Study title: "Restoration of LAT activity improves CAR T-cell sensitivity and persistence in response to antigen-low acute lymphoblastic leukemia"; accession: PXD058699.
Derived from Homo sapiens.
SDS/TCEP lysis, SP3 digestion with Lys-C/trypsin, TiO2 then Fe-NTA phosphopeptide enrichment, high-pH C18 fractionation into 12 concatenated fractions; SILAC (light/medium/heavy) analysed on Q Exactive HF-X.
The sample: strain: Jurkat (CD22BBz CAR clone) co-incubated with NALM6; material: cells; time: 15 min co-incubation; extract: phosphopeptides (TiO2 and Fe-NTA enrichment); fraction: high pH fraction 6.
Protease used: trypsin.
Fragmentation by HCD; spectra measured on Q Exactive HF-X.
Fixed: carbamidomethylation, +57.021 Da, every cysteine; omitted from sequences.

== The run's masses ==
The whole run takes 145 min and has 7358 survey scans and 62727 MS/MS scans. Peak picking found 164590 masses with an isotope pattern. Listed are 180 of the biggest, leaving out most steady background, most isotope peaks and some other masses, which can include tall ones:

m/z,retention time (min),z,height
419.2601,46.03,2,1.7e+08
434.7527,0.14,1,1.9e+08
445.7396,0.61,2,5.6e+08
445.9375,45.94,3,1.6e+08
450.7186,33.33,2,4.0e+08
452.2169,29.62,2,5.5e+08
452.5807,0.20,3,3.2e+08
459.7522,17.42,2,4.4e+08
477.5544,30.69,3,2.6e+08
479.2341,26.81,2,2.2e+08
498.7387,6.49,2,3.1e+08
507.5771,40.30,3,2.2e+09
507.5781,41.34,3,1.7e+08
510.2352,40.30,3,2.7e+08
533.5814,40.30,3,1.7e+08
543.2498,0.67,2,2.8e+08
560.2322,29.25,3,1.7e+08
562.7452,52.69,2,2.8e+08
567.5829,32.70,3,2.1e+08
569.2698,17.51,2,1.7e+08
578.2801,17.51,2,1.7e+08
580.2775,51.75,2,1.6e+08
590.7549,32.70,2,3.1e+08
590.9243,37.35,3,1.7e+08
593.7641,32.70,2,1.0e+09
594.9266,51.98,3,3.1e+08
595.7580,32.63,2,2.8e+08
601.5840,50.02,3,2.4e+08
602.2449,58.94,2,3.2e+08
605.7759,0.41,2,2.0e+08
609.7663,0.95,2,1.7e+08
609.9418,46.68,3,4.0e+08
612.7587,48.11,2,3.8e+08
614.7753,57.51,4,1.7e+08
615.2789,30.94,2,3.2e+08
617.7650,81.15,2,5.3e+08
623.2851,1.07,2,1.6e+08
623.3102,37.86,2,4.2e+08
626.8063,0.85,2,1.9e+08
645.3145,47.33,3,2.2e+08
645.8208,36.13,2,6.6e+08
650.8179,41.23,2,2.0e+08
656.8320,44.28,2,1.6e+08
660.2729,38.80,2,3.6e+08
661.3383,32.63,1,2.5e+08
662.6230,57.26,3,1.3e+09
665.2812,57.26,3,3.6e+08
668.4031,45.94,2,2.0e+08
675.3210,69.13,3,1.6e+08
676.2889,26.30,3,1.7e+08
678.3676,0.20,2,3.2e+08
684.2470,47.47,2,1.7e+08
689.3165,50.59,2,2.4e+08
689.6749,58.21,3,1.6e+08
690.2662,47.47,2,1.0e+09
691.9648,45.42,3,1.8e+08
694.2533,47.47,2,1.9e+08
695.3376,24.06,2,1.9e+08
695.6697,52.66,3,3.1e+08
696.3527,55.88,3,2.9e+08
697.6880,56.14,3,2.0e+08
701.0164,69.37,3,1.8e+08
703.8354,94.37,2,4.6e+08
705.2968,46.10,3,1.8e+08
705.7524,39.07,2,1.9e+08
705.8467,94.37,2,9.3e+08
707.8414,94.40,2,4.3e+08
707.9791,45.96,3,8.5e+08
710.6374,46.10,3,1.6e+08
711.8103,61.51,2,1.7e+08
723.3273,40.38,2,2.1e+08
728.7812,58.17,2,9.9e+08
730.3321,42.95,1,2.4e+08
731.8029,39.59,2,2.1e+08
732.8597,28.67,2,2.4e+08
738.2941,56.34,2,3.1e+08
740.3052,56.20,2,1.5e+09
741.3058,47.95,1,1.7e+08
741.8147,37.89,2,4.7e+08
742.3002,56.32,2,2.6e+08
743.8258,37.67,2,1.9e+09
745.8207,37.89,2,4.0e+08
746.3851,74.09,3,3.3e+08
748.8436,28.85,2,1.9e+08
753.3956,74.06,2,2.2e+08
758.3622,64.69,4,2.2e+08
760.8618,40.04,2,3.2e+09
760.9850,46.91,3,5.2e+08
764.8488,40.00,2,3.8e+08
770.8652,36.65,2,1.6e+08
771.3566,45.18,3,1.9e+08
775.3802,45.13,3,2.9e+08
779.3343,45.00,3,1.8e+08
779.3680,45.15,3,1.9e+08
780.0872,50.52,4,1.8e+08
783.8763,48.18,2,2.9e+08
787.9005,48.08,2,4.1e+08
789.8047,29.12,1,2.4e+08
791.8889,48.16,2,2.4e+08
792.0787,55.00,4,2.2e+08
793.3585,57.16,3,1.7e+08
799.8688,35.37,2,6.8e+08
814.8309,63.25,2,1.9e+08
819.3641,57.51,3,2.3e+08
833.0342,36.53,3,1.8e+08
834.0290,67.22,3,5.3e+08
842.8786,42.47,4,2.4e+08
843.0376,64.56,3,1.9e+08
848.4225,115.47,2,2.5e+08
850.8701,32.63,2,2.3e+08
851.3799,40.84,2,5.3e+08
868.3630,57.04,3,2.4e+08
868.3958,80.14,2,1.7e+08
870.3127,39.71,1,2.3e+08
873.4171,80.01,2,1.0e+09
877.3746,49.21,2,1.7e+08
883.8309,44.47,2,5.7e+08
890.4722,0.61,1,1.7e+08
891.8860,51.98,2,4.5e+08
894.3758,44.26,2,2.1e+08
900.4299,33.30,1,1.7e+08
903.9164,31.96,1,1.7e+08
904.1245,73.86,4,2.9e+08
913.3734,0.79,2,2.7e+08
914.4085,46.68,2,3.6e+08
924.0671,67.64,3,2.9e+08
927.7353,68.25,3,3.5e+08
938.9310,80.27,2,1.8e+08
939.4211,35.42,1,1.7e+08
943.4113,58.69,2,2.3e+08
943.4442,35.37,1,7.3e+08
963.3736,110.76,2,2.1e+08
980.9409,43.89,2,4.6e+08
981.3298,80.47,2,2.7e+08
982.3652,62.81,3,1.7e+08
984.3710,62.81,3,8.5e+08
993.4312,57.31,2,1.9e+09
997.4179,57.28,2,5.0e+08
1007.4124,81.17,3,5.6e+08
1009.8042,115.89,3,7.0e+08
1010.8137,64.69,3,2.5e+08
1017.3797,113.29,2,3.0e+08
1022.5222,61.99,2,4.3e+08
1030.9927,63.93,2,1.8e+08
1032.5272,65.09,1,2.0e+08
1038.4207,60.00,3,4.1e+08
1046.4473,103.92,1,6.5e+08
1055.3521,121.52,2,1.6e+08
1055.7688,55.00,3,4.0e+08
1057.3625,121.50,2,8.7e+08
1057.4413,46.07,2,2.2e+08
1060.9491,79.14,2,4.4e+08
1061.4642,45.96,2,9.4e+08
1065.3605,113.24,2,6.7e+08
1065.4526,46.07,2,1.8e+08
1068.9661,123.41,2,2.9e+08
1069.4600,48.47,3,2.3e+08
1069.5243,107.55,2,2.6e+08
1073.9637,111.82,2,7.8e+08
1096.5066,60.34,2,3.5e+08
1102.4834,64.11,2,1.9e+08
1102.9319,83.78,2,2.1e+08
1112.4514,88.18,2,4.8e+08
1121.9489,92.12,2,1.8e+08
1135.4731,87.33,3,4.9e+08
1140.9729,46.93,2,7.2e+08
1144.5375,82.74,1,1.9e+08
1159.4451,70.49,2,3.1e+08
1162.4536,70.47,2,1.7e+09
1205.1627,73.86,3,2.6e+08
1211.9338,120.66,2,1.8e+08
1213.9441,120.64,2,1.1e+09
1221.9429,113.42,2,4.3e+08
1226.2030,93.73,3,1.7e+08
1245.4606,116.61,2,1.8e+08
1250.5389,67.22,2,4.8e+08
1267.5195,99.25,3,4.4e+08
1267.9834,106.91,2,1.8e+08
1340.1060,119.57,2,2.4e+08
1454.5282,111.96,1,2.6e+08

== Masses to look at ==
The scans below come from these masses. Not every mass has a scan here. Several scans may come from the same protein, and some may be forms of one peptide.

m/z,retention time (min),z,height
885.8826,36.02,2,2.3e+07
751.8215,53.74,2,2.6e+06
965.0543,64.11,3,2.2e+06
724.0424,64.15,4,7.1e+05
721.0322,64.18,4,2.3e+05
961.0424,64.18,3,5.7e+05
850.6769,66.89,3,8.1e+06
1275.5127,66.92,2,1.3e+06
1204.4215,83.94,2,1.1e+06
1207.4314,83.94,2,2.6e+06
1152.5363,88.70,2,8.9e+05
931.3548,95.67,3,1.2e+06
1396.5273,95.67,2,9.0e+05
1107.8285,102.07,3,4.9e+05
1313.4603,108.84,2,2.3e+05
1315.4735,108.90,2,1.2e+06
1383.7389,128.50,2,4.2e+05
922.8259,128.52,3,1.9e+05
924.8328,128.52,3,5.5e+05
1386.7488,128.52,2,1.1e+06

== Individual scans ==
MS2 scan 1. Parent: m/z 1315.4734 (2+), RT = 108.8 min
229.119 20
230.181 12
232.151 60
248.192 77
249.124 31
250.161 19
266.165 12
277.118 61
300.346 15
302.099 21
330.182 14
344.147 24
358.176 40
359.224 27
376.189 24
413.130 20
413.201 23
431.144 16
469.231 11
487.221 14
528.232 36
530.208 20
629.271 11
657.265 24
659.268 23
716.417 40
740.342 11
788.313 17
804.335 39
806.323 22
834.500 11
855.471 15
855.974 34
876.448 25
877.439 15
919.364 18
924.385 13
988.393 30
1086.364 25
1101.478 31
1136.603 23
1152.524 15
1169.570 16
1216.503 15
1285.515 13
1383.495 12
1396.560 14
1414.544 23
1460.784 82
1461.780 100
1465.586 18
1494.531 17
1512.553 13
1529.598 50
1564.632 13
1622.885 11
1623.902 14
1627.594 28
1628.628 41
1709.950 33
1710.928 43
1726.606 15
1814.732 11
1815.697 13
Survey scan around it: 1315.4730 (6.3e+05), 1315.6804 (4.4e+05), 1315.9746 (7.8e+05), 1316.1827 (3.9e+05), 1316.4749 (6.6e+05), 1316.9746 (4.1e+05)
Rank 1: EFVEDGEVDES[Phospho]DIS[Phospho]DFEDM[Oxidation]DK[Label:2H(4)] [almost certain]
From: Protein MAK16 homolog (MAK16, Q9BXY0)
Assignments: a2 (249.12); y2 (266.17); b2 (277.12); int. EDG (302.10); int. VED (344.15); b3-H2O (358.18); b3 (376.19); y3 (413.20); int. EDGE (431.14); b4-H2O (487.22); y4 (528.23); y5 (657.27); b6-H2O (659.27); y6-CH4SO (740.34); b7-H2O (788.31); y6 (804.34); b7 (806.32); y7 (919.36); y8-H3PO4 (988.39); y8 (1086.36); y9-H3PO4 (1101.48); y10-H3PO4 (1216.50); y11-H3PO4 (1383.50); y12-H3PO4 (1512.55)

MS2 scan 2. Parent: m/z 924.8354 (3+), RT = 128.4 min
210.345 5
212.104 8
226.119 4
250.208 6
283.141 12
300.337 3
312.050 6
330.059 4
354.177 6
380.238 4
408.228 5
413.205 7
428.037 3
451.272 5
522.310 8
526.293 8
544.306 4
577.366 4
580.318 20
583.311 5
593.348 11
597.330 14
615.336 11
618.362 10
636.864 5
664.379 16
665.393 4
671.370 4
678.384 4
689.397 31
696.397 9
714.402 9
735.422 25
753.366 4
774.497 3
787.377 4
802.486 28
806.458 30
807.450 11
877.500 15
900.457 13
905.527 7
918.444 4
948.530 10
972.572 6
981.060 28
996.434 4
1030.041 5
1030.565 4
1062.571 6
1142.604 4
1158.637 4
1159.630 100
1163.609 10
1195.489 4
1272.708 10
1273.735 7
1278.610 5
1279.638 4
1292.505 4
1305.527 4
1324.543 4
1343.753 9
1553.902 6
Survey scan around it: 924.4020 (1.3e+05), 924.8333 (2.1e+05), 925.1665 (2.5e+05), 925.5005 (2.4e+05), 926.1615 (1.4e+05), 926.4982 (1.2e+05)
Rank 1: ETSLLAVPGALS[Phospho]PLAIPNAAAAAAAAAAGR[Label:13C(6)] [almost certain]
From: Polypyrimidine tract-binding protein 2 (PTBP2, Q9UKA9)
Assignments: int. PN (212.10); int. PGA (226.12); int. PNA (283.14); int. PNAA (354.18); y4 (380.24); b4-H2O (413.21); y5 (451.27); y6 (522.31); b5-H2O (526.29); b5 (544.31); y14^2 (580.32); y7 (593.35); b6-H2O (597.33); b6 (615.34); y15^2 (636.86); y8 (664.38); b7-H2O (696.40); b7 (714.40); y9 (735.42); y10 (806.46); y11 (877.50); y12 (948.53); y23-H3PO4^2 (981.06); y23^2 (1030.04); y13 (1062.57); y14-NH3 (1142.60); y14 (1159.63); y15 (1272.71); y16 (1343.75); y18 (1553.90)

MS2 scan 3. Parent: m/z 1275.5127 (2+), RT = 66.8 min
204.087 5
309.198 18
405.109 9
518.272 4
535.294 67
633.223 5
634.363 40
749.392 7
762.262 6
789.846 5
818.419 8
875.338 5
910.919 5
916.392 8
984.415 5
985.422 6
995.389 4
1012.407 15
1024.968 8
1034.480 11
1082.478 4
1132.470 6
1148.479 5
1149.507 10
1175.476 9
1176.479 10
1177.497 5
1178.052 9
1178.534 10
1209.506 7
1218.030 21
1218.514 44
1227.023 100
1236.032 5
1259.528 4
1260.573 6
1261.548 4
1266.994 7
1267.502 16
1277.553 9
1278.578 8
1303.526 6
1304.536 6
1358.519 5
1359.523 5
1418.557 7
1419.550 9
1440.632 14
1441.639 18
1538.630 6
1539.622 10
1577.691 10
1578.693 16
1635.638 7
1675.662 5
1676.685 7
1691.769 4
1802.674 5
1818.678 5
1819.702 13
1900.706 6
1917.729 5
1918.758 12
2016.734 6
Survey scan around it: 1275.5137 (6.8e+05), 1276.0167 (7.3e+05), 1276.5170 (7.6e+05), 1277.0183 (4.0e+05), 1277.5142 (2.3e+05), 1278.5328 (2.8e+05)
Rank 1: CEDLDELHYQDTDS[Phospho]DVPEQR[Label:13C(6)] [almost certain]
From: Myb-related protein B (MYBL2, P10244)
Assignments: y2 (309.20); b3 (405.11); y4-NH3 (518.27); y4 (535.29); b5 (633.22); y5 (634.36); y6 (749.39); b6 (762.26); y7-H3PO4 (818.42); b7 (875.34); y7 (916.39); a8 (984.42); a8 isotope (985.42); b8 (1012.41); y9-H3PO4 (1034.48); y9 (1132.47); y10-H3PO4 (1149.51); b9 (1175.48); b9 isotope (1176.48); parent-NH3^2 (1266.99); parent-NH3^2 isotope (1267.50); b10 (1303.53); b10 isotope (1304.54); y11-NH3 (1358.52); y11-NH3 isotope (1359.52); b11 (1418.56); b11 isotope (1419.55); y12-H3PO4 (1440.63); y12-H3PO4 isotope (1441.64); y12 (1538.63); y12 isotope (1539.62); y13-H3PO4 (1577.69); y13-H3PO4 isotope (1578.69); y13 (1675.66); b15-H3PO4 (1818.68); b16-H3PO4 (1917.73)

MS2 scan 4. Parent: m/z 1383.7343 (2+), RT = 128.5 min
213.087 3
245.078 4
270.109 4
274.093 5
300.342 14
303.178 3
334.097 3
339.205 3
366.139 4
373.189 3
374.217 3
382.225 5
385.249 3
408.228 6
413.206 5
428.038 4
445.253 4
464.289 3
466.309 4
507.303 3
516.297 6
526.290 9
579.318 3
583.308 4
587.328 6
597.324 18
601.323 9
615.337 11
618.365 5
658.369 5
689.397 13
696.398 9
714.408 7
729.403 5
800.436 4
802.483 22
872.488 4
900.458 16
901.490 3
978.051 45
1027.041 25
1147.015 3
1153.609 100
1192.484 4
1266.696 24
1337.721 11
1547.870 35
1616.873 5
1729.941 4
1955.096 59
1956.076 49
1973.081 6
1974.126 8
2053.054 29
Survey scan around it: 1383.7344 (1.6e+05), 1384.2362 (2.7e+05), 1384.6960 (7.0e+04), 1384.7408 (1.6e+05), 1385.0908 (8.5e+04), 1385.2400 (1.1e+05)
Compared with scan 2, this peptide measures about 6.03 Da lighter. Recurring here: scan 2's b6 and b7. Shifted by that mass: scan 2's y4 to 374.22, y5 to 445.25, y7 to 587.33, y9 to 729.40, y10 to 800.44.
Rank 1: ETSLLAVPGALS[Phospho]PLAIPNAAAAAAAAAAGR [almost certain]
From: Polypyrimidine tract-binding protein 2 (PTBP2, Q9UKA9)
Assignments: b2-H2O (213.09); y3 (303.18); int. PGAL (339.21); y4 (374.22); int. SLLA (385.25); b4-H2O (413.21); y5 (445.25); y6 (516.30); b5-H2O (526.29); y7 (587.33); b6-H2O (597.32); b6 (615.34); y8 (658.37); b7-H2O (696.40); b7 (714.41); y9 (729.40); y10 (800.44); y23-H3PO4^2 (978.05); y23^2 (1027.04); y14 (1153.61); y15 (1266.70); y16 (1337.72); y18 (1547.87); y19-H3PO4 (1616.87); y23-H3PO4 (1955.10); y23 (2053.05)

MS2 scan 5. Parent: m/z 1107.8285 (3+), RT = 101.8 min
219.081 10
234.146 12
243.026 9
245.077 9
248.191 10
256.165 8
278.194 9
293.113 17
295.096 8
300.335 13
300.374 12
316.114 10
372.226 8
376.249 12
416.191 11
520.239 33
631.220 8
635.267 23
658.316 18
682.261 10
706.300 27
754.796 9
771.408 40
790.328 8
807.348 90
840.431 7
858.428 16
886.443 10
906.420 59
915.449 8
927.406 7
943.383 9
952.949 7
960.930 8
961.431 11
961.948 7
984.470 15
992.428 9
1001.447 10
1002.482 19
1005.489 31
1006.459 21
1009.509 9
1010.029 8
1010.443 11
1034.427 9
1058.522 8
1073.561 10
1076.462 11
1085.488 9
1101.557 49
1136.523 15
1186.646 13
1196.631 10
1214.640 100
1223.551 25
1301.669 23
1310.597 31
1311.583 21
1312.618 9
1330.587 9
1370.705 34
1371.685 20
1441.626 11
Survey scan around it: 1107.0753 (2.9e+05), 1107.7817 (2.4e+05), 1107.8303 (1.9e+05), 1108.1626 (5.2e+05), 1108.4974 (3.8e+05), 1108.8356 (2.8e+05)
Rank 1: RGSDELLSGSVLSS[Phospho]PNSNMSSMVVTAN[Deamidated]GNDSK [highly likely]
From: Polypyrimidine tract-binding protein 2 (PTBP2, Q9UKA9)
Assignments: int. MS (219.08); y2 (234.15); int. DE (245.08); b4 (416.19); y5 (520.24); y6 (635.27); b6 (658.32); y7 (706.30); b7 (771.41); y8-NH3 (790.33); y8 (807.35); b8-H2O (840.43); b8 (858.43); y9 (906.42); b9 (915.45); y18^2 (927.41); b10-H2O (984.47); b10 (1002.48); y10 (1005.49); b19^2 (1006.46); a11 (1073.56); b11 (1101.56); y11 (1136.52); a12 (1186.65); b12-H2O (1196.63); b12 (1214.64); y12 (1223.55); b13 (1301.67); y13 (1310.60); b14-H3PO4 (1370.71); y14 (1441.63)

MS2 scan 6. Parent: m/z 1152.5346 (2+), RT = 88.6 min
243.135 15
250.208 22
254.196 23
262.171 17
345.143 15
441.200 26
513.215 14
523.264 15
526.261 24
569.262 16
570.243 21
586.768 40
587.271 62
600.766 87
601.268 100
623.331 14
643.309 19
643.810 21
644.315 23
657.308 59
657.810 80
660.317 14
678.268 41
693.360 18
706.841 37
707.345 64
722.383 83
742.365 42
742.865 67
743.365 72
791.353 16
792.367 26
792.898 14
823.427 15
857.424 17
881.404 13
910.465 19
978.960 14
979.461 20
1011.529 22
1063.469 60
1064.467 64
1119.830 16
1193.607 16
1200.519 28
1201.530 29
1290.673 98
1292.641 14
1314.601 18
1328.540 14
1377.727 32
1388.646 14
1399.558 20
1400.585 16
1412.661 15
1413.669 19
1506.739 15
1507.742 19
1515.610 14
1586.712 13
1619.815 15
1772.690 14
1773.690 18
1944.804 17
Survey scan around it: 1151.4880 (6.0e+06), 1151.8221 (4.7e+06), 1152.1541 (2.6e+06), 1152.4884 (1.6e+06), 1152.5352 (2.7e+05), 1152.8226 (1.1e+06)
Rank 1: QDTLELESPS[Phospho]LTSTPVCSQK[Label:2H(4)] [more likely than not] / QDTLELESPSLT[Phospho]STPVCSQK[Label:2H(4)] [less likely]
Positional isomers that this scan does not fully resolve.
From: Myb-related protein B (MYBL2, P10244)
Assignments (best match): y2-NH3 (262.17); b3 (345.14); b4-NH3 (441.20); y4 (526.26); b5-H2O (569.26); b5-NH3 (570.24); b5 (587.27); y6 (722.38); y7 (823.43); y8 (910.47); y11-H3PO4 (1193.61); y12-H3PO4 (1290.67); y12 (1388.65); y14-H3PO4 (1506.74); y14-H3PO4 isotope (1507.74); y14-H2O (1586.71); y15-H3PO4 (1619.82)

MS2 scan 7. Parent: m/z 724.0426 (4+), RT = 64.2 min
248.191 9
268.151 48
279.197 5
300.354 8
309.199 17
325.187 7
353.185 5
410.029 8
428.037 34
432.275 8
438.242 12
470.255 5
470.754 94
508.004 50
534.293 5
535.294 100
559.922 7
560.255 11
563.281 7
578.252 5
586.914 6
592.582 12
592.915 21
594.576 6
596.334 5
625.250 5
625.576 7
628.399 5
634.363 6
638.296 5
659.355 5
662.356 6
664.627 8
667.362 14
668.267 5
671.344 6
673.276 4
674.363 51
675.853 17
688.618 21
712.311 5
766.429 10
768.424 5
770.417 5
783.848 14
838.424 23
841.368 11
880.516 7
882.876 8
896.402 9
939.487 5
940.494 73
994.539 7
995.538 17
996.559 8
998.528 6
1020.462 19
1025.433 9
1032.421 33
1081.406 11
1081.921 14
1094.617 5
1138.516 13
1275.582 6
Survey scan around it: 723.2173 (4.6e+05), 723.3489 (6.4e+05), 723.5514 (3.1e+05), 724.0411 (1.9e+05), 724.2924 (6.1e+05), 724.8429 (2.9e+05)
Against scan 3, the neutral mass is about 343.13 Da heavier. Shared peaks include scan 3's y2, y4 and y5.
Rank 1: TR[Label:13C(6)]CEDLDELHYQDT[Phospho]DS[Phospho]DVPEQR[Label:13C(6)] [almost certain]
From: Myb-related protein B (MYBL2, P10244)
Assignments: y4^2 (268.15); y2 (309.20); y3 (438.24); y4 (535.29); y5 (634.36); b10^2 (638.30); b12^2 (783.85); b13^2 (841.37); b8 (1025.43); b17-H3PO4^2 (1081.41); b9 (1138.52); b10 (1275.58)

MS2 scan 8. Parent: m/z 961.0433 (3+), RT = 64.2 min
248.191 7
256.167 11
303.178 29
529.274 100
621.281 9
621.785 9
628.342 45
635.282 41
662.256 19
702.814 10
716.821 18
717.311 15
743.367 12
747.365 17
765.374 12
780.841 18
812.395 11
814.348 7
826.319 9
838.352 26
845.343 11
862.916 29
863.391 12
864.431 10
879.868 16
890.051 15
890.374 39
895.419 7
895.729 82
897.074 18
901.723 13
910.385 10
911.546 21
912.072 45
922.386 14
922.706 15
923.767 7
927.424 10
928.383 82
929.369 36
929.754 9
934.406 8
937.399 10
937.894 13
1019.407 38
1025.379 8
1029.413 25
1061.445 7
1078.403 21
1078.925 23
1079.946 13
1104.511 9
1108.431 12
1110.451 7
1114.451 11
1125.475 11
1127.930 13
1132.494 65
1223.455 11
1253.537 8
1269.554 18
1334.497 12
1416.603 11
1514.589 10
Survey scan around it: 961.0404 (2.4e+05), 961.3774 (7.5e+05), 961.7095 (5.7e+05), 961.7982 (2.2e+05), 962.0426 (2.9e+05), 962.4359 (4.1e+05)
Rank 1: TRCEDLDELHYQDT[Phospho]DS[Phospho]DVPEQR [almost certain]
From: Myb-related protein B (MYBL2, P10244)
Assignments: y2 (303.18); y4 (529.27); y5 (628.34); b10^2 (635.28); b5 (662.26); b11^2 (716.82); y6 (743.37); b12^2 (780.84); y7-H3PO4 (812.40); y13-H3PO4^2 (826.32); b13^2 (838.35); b14-H3PO4^2 (879.87); b7 (890.37); y8-H3PO4 (927.42); parent-H3PO4^3 (928.38); b15-H3PO4^2 (937.40); b15-H3PO4^2 isotope (937.89); b8 (1019.41); y8 (1025.38); y17-H3PO4^2 (1061.45); b17-H3PO4^2 (1078.40); y9-H3PO4 (1108.43); b18-H3PO4^2 (1127.93); b9 (1132.49); y10-H3PO4 (1223.46); b10 (1269.55); y12-H3PO4 (1514.59)

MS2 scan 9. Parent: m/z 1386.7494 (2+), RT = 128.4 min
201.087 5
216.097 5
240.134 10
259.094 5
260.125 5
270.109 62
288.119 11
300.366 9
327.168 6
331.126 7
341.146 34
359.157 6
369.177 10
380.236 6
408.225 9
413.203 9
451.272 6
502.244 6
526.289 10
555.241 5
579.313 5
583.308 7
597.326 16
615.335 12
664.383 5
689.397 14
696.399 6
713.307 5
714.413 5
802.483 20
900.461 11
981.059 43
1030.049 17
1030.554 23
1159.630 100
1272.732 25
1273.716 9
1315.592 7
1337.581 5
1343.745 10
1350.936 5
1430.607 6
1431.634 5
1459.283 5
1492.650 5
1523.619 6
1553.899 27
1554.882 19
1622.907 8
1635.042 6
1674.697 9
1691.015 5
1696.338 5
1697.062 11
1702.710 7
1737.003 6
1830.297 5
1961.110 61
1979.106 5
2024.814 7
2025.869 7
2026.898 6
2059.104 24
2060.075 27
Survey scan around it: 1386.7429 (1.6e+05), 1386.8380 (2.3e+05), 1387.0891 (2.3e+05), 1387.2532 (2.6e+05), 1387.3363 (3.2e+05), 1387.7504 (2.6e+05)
Same neutral mass as scan 2, at another charge and at about the same time. The peaks in common include scan 2's y4, y5, y8, y14, y15, y16, y18 and y23^2.
Rank 1: ETSLLAVPGALS[Phospho]PLAIPNAAAAAAAAAAGR[Label:13C(6)] [highly likely]
From: Polypyrimidine tract-binding protein 2 (PTBP2, Q9UKA9)
Assignments: y4 (380.24); b4-H2O (413.20); y5 (451.27); b5-H2O (526.29); b6-H2O (597.33); b6 (615.34); y8 (664.38); b7-H2O (696.40); b7 (714.41); y23-H3PO4^2 (981.06); y23^2 (1030.05); y23^2 isotope (1030.55); y14 (1159.63); y15 (1272.73); y16 (1343.75); y18 (1553.90); y19-H3PO4 (1622.91); y23-H3PO4 (1961.11); y23 (2059.10)

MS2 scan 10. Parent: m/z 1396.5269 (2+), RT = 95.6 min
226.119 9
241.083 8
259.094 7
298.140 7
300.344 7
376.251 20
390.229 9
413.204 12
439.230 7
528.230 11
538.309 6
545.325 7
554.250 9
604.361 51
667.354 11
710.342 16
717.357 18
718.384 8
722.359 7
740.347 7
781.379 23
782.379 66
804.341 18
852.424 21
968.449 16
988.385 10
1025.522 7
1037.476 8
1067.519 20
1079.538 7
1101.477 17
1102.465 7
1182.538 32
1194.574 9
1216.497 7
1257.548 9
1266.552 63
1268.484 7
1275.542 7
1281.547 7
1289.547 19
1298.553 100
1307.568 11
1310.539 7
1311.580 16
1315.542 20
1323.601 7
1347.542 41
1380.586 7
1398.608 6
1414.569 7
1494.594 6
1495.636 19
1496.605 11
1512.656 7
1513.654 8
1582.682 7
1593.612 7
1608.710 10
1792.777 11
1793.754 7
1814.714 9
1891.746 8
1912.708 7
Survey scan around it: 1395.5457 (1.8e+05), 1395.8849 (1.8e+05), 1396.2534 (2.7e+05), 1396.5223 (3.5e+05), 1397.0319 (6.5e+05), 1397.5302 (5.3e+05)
Against scan 1, the neutral mass is about 162.11 Da heavier. Recurring here: scan 1's y3, y4 and y6. Moved by the same mass: that scan's b3 to 538.31 (b4 here), b7 to 968.45 (b8 here).
Rank 1: R[Label:13C(6)]EFVEDGEVDES[Phospho]DIS[Phospho]DFEDM[Oxidation]DK[Label:2H(4)] [almost certain]
From: Protein MAK16 homolog (MAK16, Q9BXY0)
Assignments: y3 (413.20); y4 (528.23); b4 (538.31); b5 (667.35); y6-CH4SO (740.35); b6 (782.38); y6 (804.34); b8 (968.45); y8-H3PO4 (988.39); b9 (1067.52); y9-H3PO4 (1101.48); b10 (1182.54); y10-H3PO4 (1216.50); b11 (1311.58); parent-H3PO4^2 (1347.54); b12-H3PO4 (1380.59); b13-H3PO4 (1495.64); b13 (1593.61); b14-H3PO4 (1608.71); y16-H3PO4 (1912.71)

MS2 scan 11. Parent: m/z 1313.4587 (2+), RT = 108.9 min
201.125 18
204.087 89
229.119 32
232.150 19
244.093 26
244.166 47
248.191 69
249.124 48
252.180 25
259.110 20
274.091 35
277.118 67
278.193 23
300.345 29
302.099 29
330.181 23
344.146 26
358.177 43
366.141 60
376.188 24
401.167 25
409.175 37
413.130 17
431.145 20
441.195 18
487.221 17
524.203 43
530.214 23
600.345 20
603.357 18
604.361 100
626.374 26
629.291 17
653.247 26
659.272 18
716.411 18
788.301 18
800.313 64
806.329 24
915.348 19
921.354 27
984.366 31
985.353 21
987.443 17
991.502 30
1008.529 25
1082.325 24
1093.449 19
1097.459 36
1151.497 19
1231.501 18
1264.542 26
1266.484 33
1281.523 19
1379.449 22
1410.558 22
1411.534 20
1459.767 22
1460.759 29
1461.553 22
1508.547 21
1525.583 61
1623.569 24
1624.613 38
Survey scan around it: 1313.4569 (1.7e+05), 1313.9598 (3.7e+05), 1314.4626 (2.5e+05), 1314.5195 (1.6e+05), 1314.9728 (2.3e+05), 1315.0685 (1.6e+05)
Against scan 1, the neutral mass is about 4.03 Da lighter. Recurring here: that scan's b2, b3 and b7. Moved by the same mass: that scan's y3 to 409.18, y4 to 524.20, y5 to 653.25, y6 to 800.31, y7 to 915.35.
Rank 1: EFVEDGEVDES[Phospho]DIS[Phospho]DFEDM[Oxidation]DK [almost certain]
From: Protein MAK16 homolog (MAK16, Q9BXY0)
Assignments: a2 (249.12); b2-H2O (259.11); b2 (277.12); int. EDG (302.10); int. VED (344.15); b3-H2O (358.18); b3 (376.19); int. VEDG (401.17); y3 (409.18); int. EDGE (431.15); b4-H2O (487.22); y4 (524.20); y5 (653.25); b6-H2O (659.27); b7-H2O (788.30); y6 (800.31); b7 (806.33); y7 (915.35); y8-H3PO4 (984.37); y8 (1082.33); y9-H3PO4 (1097.46); y11-H3PO4 (1379.45); y13-H3PO4 (1623.57)

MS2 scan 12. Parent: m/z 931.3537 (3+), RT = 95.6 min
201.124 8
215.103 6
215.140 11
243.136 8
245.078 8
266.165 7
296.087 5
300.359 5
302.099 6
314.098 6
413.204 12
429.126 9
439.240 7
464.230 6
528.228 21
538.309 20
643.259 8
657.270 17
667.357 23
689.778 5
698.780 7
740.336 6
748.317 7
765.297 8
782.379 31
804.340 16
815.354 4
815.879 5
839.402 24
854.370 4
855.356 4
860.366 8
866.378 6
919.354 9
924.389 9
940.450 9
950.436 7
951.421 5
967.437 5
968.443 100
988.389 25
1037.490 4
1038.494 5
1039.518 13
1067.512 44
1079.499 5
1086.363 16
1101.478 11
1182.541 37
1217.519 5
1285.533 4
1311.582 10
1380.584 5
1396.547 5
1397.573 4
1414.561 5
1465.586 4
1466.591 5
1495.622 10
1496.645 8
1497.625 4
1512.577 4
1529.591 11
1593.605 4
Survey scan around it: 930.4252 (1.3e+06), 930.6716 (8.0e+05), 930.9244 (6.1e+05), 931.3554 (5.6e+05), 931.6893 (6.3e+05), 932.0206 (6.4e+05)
Same neutral mass as scan 10, at another charge and at about the same time. The peaks in common include scan 10's b8, b9, b10, b11, b13, y3, y4 and y6.
Rank 1: R[Label:13C(6)]EFVEDGEVDES[Phospho]DIS[Phospho]DFEDM[Oxidation]DK[Label:2H(4)] [almost certain]
From: Protein MAK16 homolog (MAK16, Q9BXY0)
Assignments: int. VD (215.10); int. ED (245.08); y2 (266.17); int. EDG (302.10); y3 (413.20); b3 (439.24); y4-CH4SO (464.23); y4 (528.23); b4 (538.31); y5 (657.27); b5 (667.36); b13-H3PO4^2 (748.32); b6 (782.38); y6 (804.34); b7 (839.40); a8 (940.45); b8-H2O (950.44); b8-NH3 (951.42); b8 (968.44); y8-H3PO4 (988.39); a9 (1039.52); b9 (1067.51); y8 (1086.36); y9-H3PO4 (1101.48); b10 (1182.54); b11 (1311.58); b13-H3PO4 (1495.62); b13 (1593.61)

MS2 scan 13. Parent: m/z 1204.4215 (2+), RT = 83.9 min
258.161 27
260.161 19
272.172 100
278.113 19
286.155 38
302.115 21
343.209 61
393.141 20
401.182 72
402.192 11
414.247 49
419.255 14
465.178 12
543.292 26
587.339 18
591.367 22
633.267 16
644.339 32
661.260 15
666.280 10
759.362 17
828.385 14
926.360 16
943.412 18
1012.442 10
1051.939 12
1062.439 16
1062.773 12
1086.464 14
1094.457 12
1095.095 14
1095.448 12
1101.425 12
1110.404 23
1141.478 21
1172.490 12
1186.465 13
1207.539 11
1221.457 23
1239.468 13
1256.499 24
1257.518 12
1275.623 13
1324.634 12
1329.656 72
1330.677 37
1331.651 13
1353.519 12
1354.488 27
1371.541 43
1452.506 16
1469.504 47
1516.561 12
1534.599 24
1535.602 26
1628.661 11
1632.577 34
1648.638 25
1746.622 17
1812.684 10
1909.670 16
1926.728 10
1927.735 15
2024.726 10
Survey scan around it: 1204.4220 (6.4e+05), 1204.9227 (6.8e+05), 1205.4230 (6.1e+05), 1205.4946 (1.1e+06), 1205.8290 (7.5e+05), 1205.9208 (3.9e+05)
Rank 1: VWDYNYDDES[Phospho]DS[Phospho]DTEAAPR [almost certain]
From: Interferon alpha/beta receptor 2 (IFNAR2, P48551)
Assignments: a2 (258.16); y2 (272.17); int. YN (278.11); b2 (286.16); int. WD (302.12); y3 (343.21); int. DYN (393.14); b3 (401.18); y4 (414.25); int. WDY (465.18); y5 (543.29); y6 (644.34); b5-NH3 (661.26); y7 (759.36); y8-H3PO4 (828.39); y8 (926.36); y9-H3PO4 (943.41); y10-H3PO4 (1110.40); y11-H3PO4 (1239.47); y12-H3PO4 (1354.49); y13-H3PO4 (1469.50); y14-H3PO4 (1632.58); y15-H3PO4 (1746.62); y16-H3PO4 (1909.67); y17-H3PO4 (2024.73)

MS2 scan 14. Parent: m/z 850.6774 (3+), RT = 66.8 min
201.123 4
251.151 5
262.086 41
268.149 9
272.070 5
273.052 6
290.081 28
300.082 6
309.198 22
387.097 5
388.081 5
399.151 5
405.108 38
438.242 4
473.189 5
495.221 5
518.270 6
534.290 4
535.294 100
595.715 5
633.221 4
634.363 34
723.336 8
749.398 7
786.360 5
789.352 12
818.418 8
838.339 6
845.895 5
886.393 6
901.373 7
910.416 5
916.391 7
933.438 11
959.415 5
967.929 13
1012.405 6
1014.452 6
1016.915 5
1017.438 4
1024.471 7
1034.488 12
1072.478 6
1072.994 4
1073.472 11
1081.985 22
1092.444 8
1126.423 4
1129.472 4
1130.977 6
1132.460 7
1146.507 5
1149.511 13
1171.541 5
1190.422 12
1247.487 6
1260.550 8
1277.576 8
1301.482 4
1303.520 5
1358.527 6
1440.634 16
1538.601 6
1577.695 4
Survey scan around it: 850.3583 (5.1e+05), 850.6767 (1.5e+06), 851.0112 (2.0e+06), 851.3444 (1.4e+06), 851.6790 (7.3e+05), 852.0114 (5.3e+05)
Same neutral mass as scan 3, at another charge and at about the same time. Recurring here: scan 3's b10, y2, y4, y5, y6, y7, y9 and y12.
Rank 1: CEDLDELHYQDTDS[Phospho]DVPEQR[Label:13C(6)] [almost certain]
From: Myb-related protein B (MYBL2, P10244)
Assignments: int. LH (251.15); a2 (262.09); y4^2 (268.15); b2-H2O (272.07); b2 (290.08); y2 (309.20); b3-H2O (387.10); b3 (405.11); y3 (438.24); int. EDLD (473.19); int. DELH (495.22); y4-NH3 (518.27); y4 (535.29); b5 (633.22); y5 (634.36); y6 (749.40); y13-H3PO4^2 (789.35); y7-H3PO4 (818.42); y13^2 (838.34); y14-H3PO4^2 (845.90); y15-H3PO4^2 (910.42); y7 (916.39); y8-H3PO4 (933.44); y15^2 (959.42); y16-H3PO4^2 (967.93); b8 (1012.41); y16^2 (1016.92); y17-H3PO4^2 (1024.47); y9-H3PO4 (1034.49); y17^2 (1073.47); y18-H3PO4^2 (1081.99); y18^2 (1130.98); y9 (1132.46); y19-H3PO4^2 (1146.51); y10-H3PO4 (1149.51); y10 (1247.49); y11-H3PO4 (1277.58); b10 (1303.52); y11-NH3 (1358.53); y12-H3PO4 (1440.63); y12 (1538.60); y13-H3PO4 (1577.70)

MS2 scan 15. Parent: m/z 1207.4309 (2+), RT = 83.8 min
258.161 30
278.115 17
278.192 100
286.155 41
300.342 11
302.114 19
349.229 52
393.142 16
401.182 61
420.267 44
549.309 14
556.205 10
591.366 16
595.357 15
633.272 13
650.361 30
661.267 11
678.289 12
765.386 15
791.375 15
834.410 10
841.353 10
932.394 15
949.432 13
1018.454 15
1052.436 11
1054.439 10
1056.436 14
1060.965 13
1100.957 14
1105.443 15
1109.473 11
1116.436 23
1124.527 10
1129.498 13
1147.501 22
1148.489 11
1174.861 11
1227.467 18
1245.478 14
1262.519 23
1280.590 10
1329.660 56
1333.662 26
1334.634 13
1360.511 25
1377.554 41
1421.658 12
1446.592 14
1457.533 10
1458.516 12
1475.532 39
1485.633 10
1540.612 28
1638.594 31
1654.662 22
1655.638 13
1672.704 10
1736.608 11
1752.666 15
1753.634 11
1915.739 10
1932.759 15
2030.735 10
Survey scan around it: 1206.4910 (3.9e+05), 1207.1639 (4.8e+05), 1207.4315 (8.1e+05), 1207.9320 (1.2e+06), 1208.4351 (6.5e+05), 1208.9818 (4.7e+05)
Compared with scan 13, the neutral mass is about 6.02 Da heavier. Shared peaks include that scan's b2 and b3. Moved by the same mass: that scan's y2 to 278.19, y3 to 349.23, y4 to 420.27, y5 to 549.31, y6 to 650.36.
Rank 1: VWDYNYDDES[Phospho]DS[Phospho]DTEAAPR[Label:13C(6)] [almost certain]
From: Interferon alpha/beta receptor 2 (IFNAR2, P48551)
Assignments: a2 (258.16); int. YN (278.12); y2 (278.19); b2 (286.16); int. WD (302.11); y3 (349.23); int. DYN (393.14); b3 (401.18); y4 (420.27); y5 (549.31); int. DYNY (556.21); y6 (650.36); b5-NH3 (661.27); b5 (678.29); y7 (765.39); y8-H3PO4 (834.41); b6 (841.35); y9-H3PO4 (949.43); y10-H3PO4 (1116.44); y11-H3PO4 (1245.48); y12-H3PO4 (1360.51); y13-H3PO4 (1475.53); y14-H3PO4 (1638.59); y17-H3PO4 (2030.74)

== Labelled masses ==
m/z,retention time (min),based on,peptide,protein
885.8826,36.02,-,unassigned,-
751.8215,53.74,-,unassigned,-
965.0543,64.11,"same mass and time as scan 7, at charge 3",TR[Label:13C(6)]CEDLDELHYQDT[Phospho]DS[Phospho]DVPEQR[Label:13C(6)],MYBL2
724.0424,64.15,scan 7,TR[Label:13C(6)]CEDLDELHYQDT[Phospho]DS[Phospho]DVPEQR[Label:13C(6)],MYBL2
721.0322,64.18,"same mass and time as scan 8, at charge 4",TRCEDLDELHYQDT[Phospho]DS[Phospho]DVPEQR,MYBL2
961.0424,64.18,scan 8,TRCEDLDELHYQDT[Phospho]DS[Phospho]DVPEQR,MYBL2
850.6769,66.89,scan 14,CEDLDELHYQDTDS[Phospho]DVPEQR[Label:13C(6)],MYBL2
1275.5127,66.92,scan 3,CEDLDELHYQDTDS[Phospho]DVPEQR[Label:13C(6)],MYBL2
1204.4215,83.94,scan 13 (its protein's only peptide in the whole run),VWDYNYDDES[Phospho]DS[Phospho]DTEAAPR,IFNAR2 (rests on one peptide)
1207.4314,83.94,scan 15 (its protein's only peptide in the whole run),VWDYNYDDES[Phospho]DS[Phospho]DTEAAPR[Label:13C(6)],IFNAR2 (rests on one peptide)
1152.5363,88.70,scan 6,QDTLELESPS[Phospho]LTSTPVCSQK[Label:2H(4)] (site uncertain),MYBL2
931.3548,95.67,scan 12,R[Label:13C(6)]EFVEDGEVDES[Phospho]DIS[Phospho]DFEDM[Oxidation]DK[Label:2H(4)],MAK16
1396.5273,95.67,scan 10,R[Label:13C(6)]EFVEDGEVDES[Phospho]DIS[Phospho]DFEDM[Oxidation]DK[Label:2H(4)],MAK16
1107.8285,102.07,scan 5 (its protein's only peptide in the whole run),RGSDELLSGSVLSS[Phospho]PNSNMSSMVVTAN[Deamidated]GNDSK,PTBP2 (rests on one peptide)
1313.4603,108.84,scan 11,EFVEDGEVDES[Phospho]DIS[Phospho]DFEDM[Oxidation]DK,MAK16
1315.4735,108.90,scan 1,EFVEDGEVDES[Phospho]DIS[Phospho]DFEDM[Oxidation]DK[Label:2H(4)],MAK16
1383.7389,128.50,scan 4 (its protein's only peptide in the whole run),ETSLLAVPGALS[Phospho]PLAIPNAAAAAAAAAAGR,PTBP2 (rests on one peptide)
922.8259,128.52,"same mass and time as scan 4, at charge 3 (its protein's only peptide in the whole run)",ETSLLAVPGALS[Phospho]PLAIPNAAAAAAAAAAGR,PTBP2 (rests on one peptide)
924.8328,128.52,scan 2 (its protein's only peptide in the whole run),ETSLLAVPGALS[Phospho]PLAIPNAAAAAAAAAAGR[Label:13C(6)],PTBP2 (rests on one peptide)
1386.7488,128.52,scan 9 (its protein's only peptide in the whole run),ETSLLAVPGALS[Phospho]PLAIPNAAAAAAAAAAGR[Label:13C(6)],PTBP2 (rests on one peptide)

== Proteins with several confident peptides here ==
- Scans 1, 10, 11 and 12: 2 peptides of Protein MAK16 homolog (MAK16, Q9BXY0). These scans cover residues 218-239 of its 300 residues.
- Scans 2, 4, 5 and 9: 2 peptides of Polypyrimidine tract-binding protein 2 (PTBP2, Q9UKA9). These scans cover residues 14-45 and 297-326 of its 531 residues.
- Scans 3, 6, 7, 8 and 14: 3 peptides of Myb-related protein B (MYBL2, P10244). These scans cover residues 5-26 and 463-482 of its 700 residues.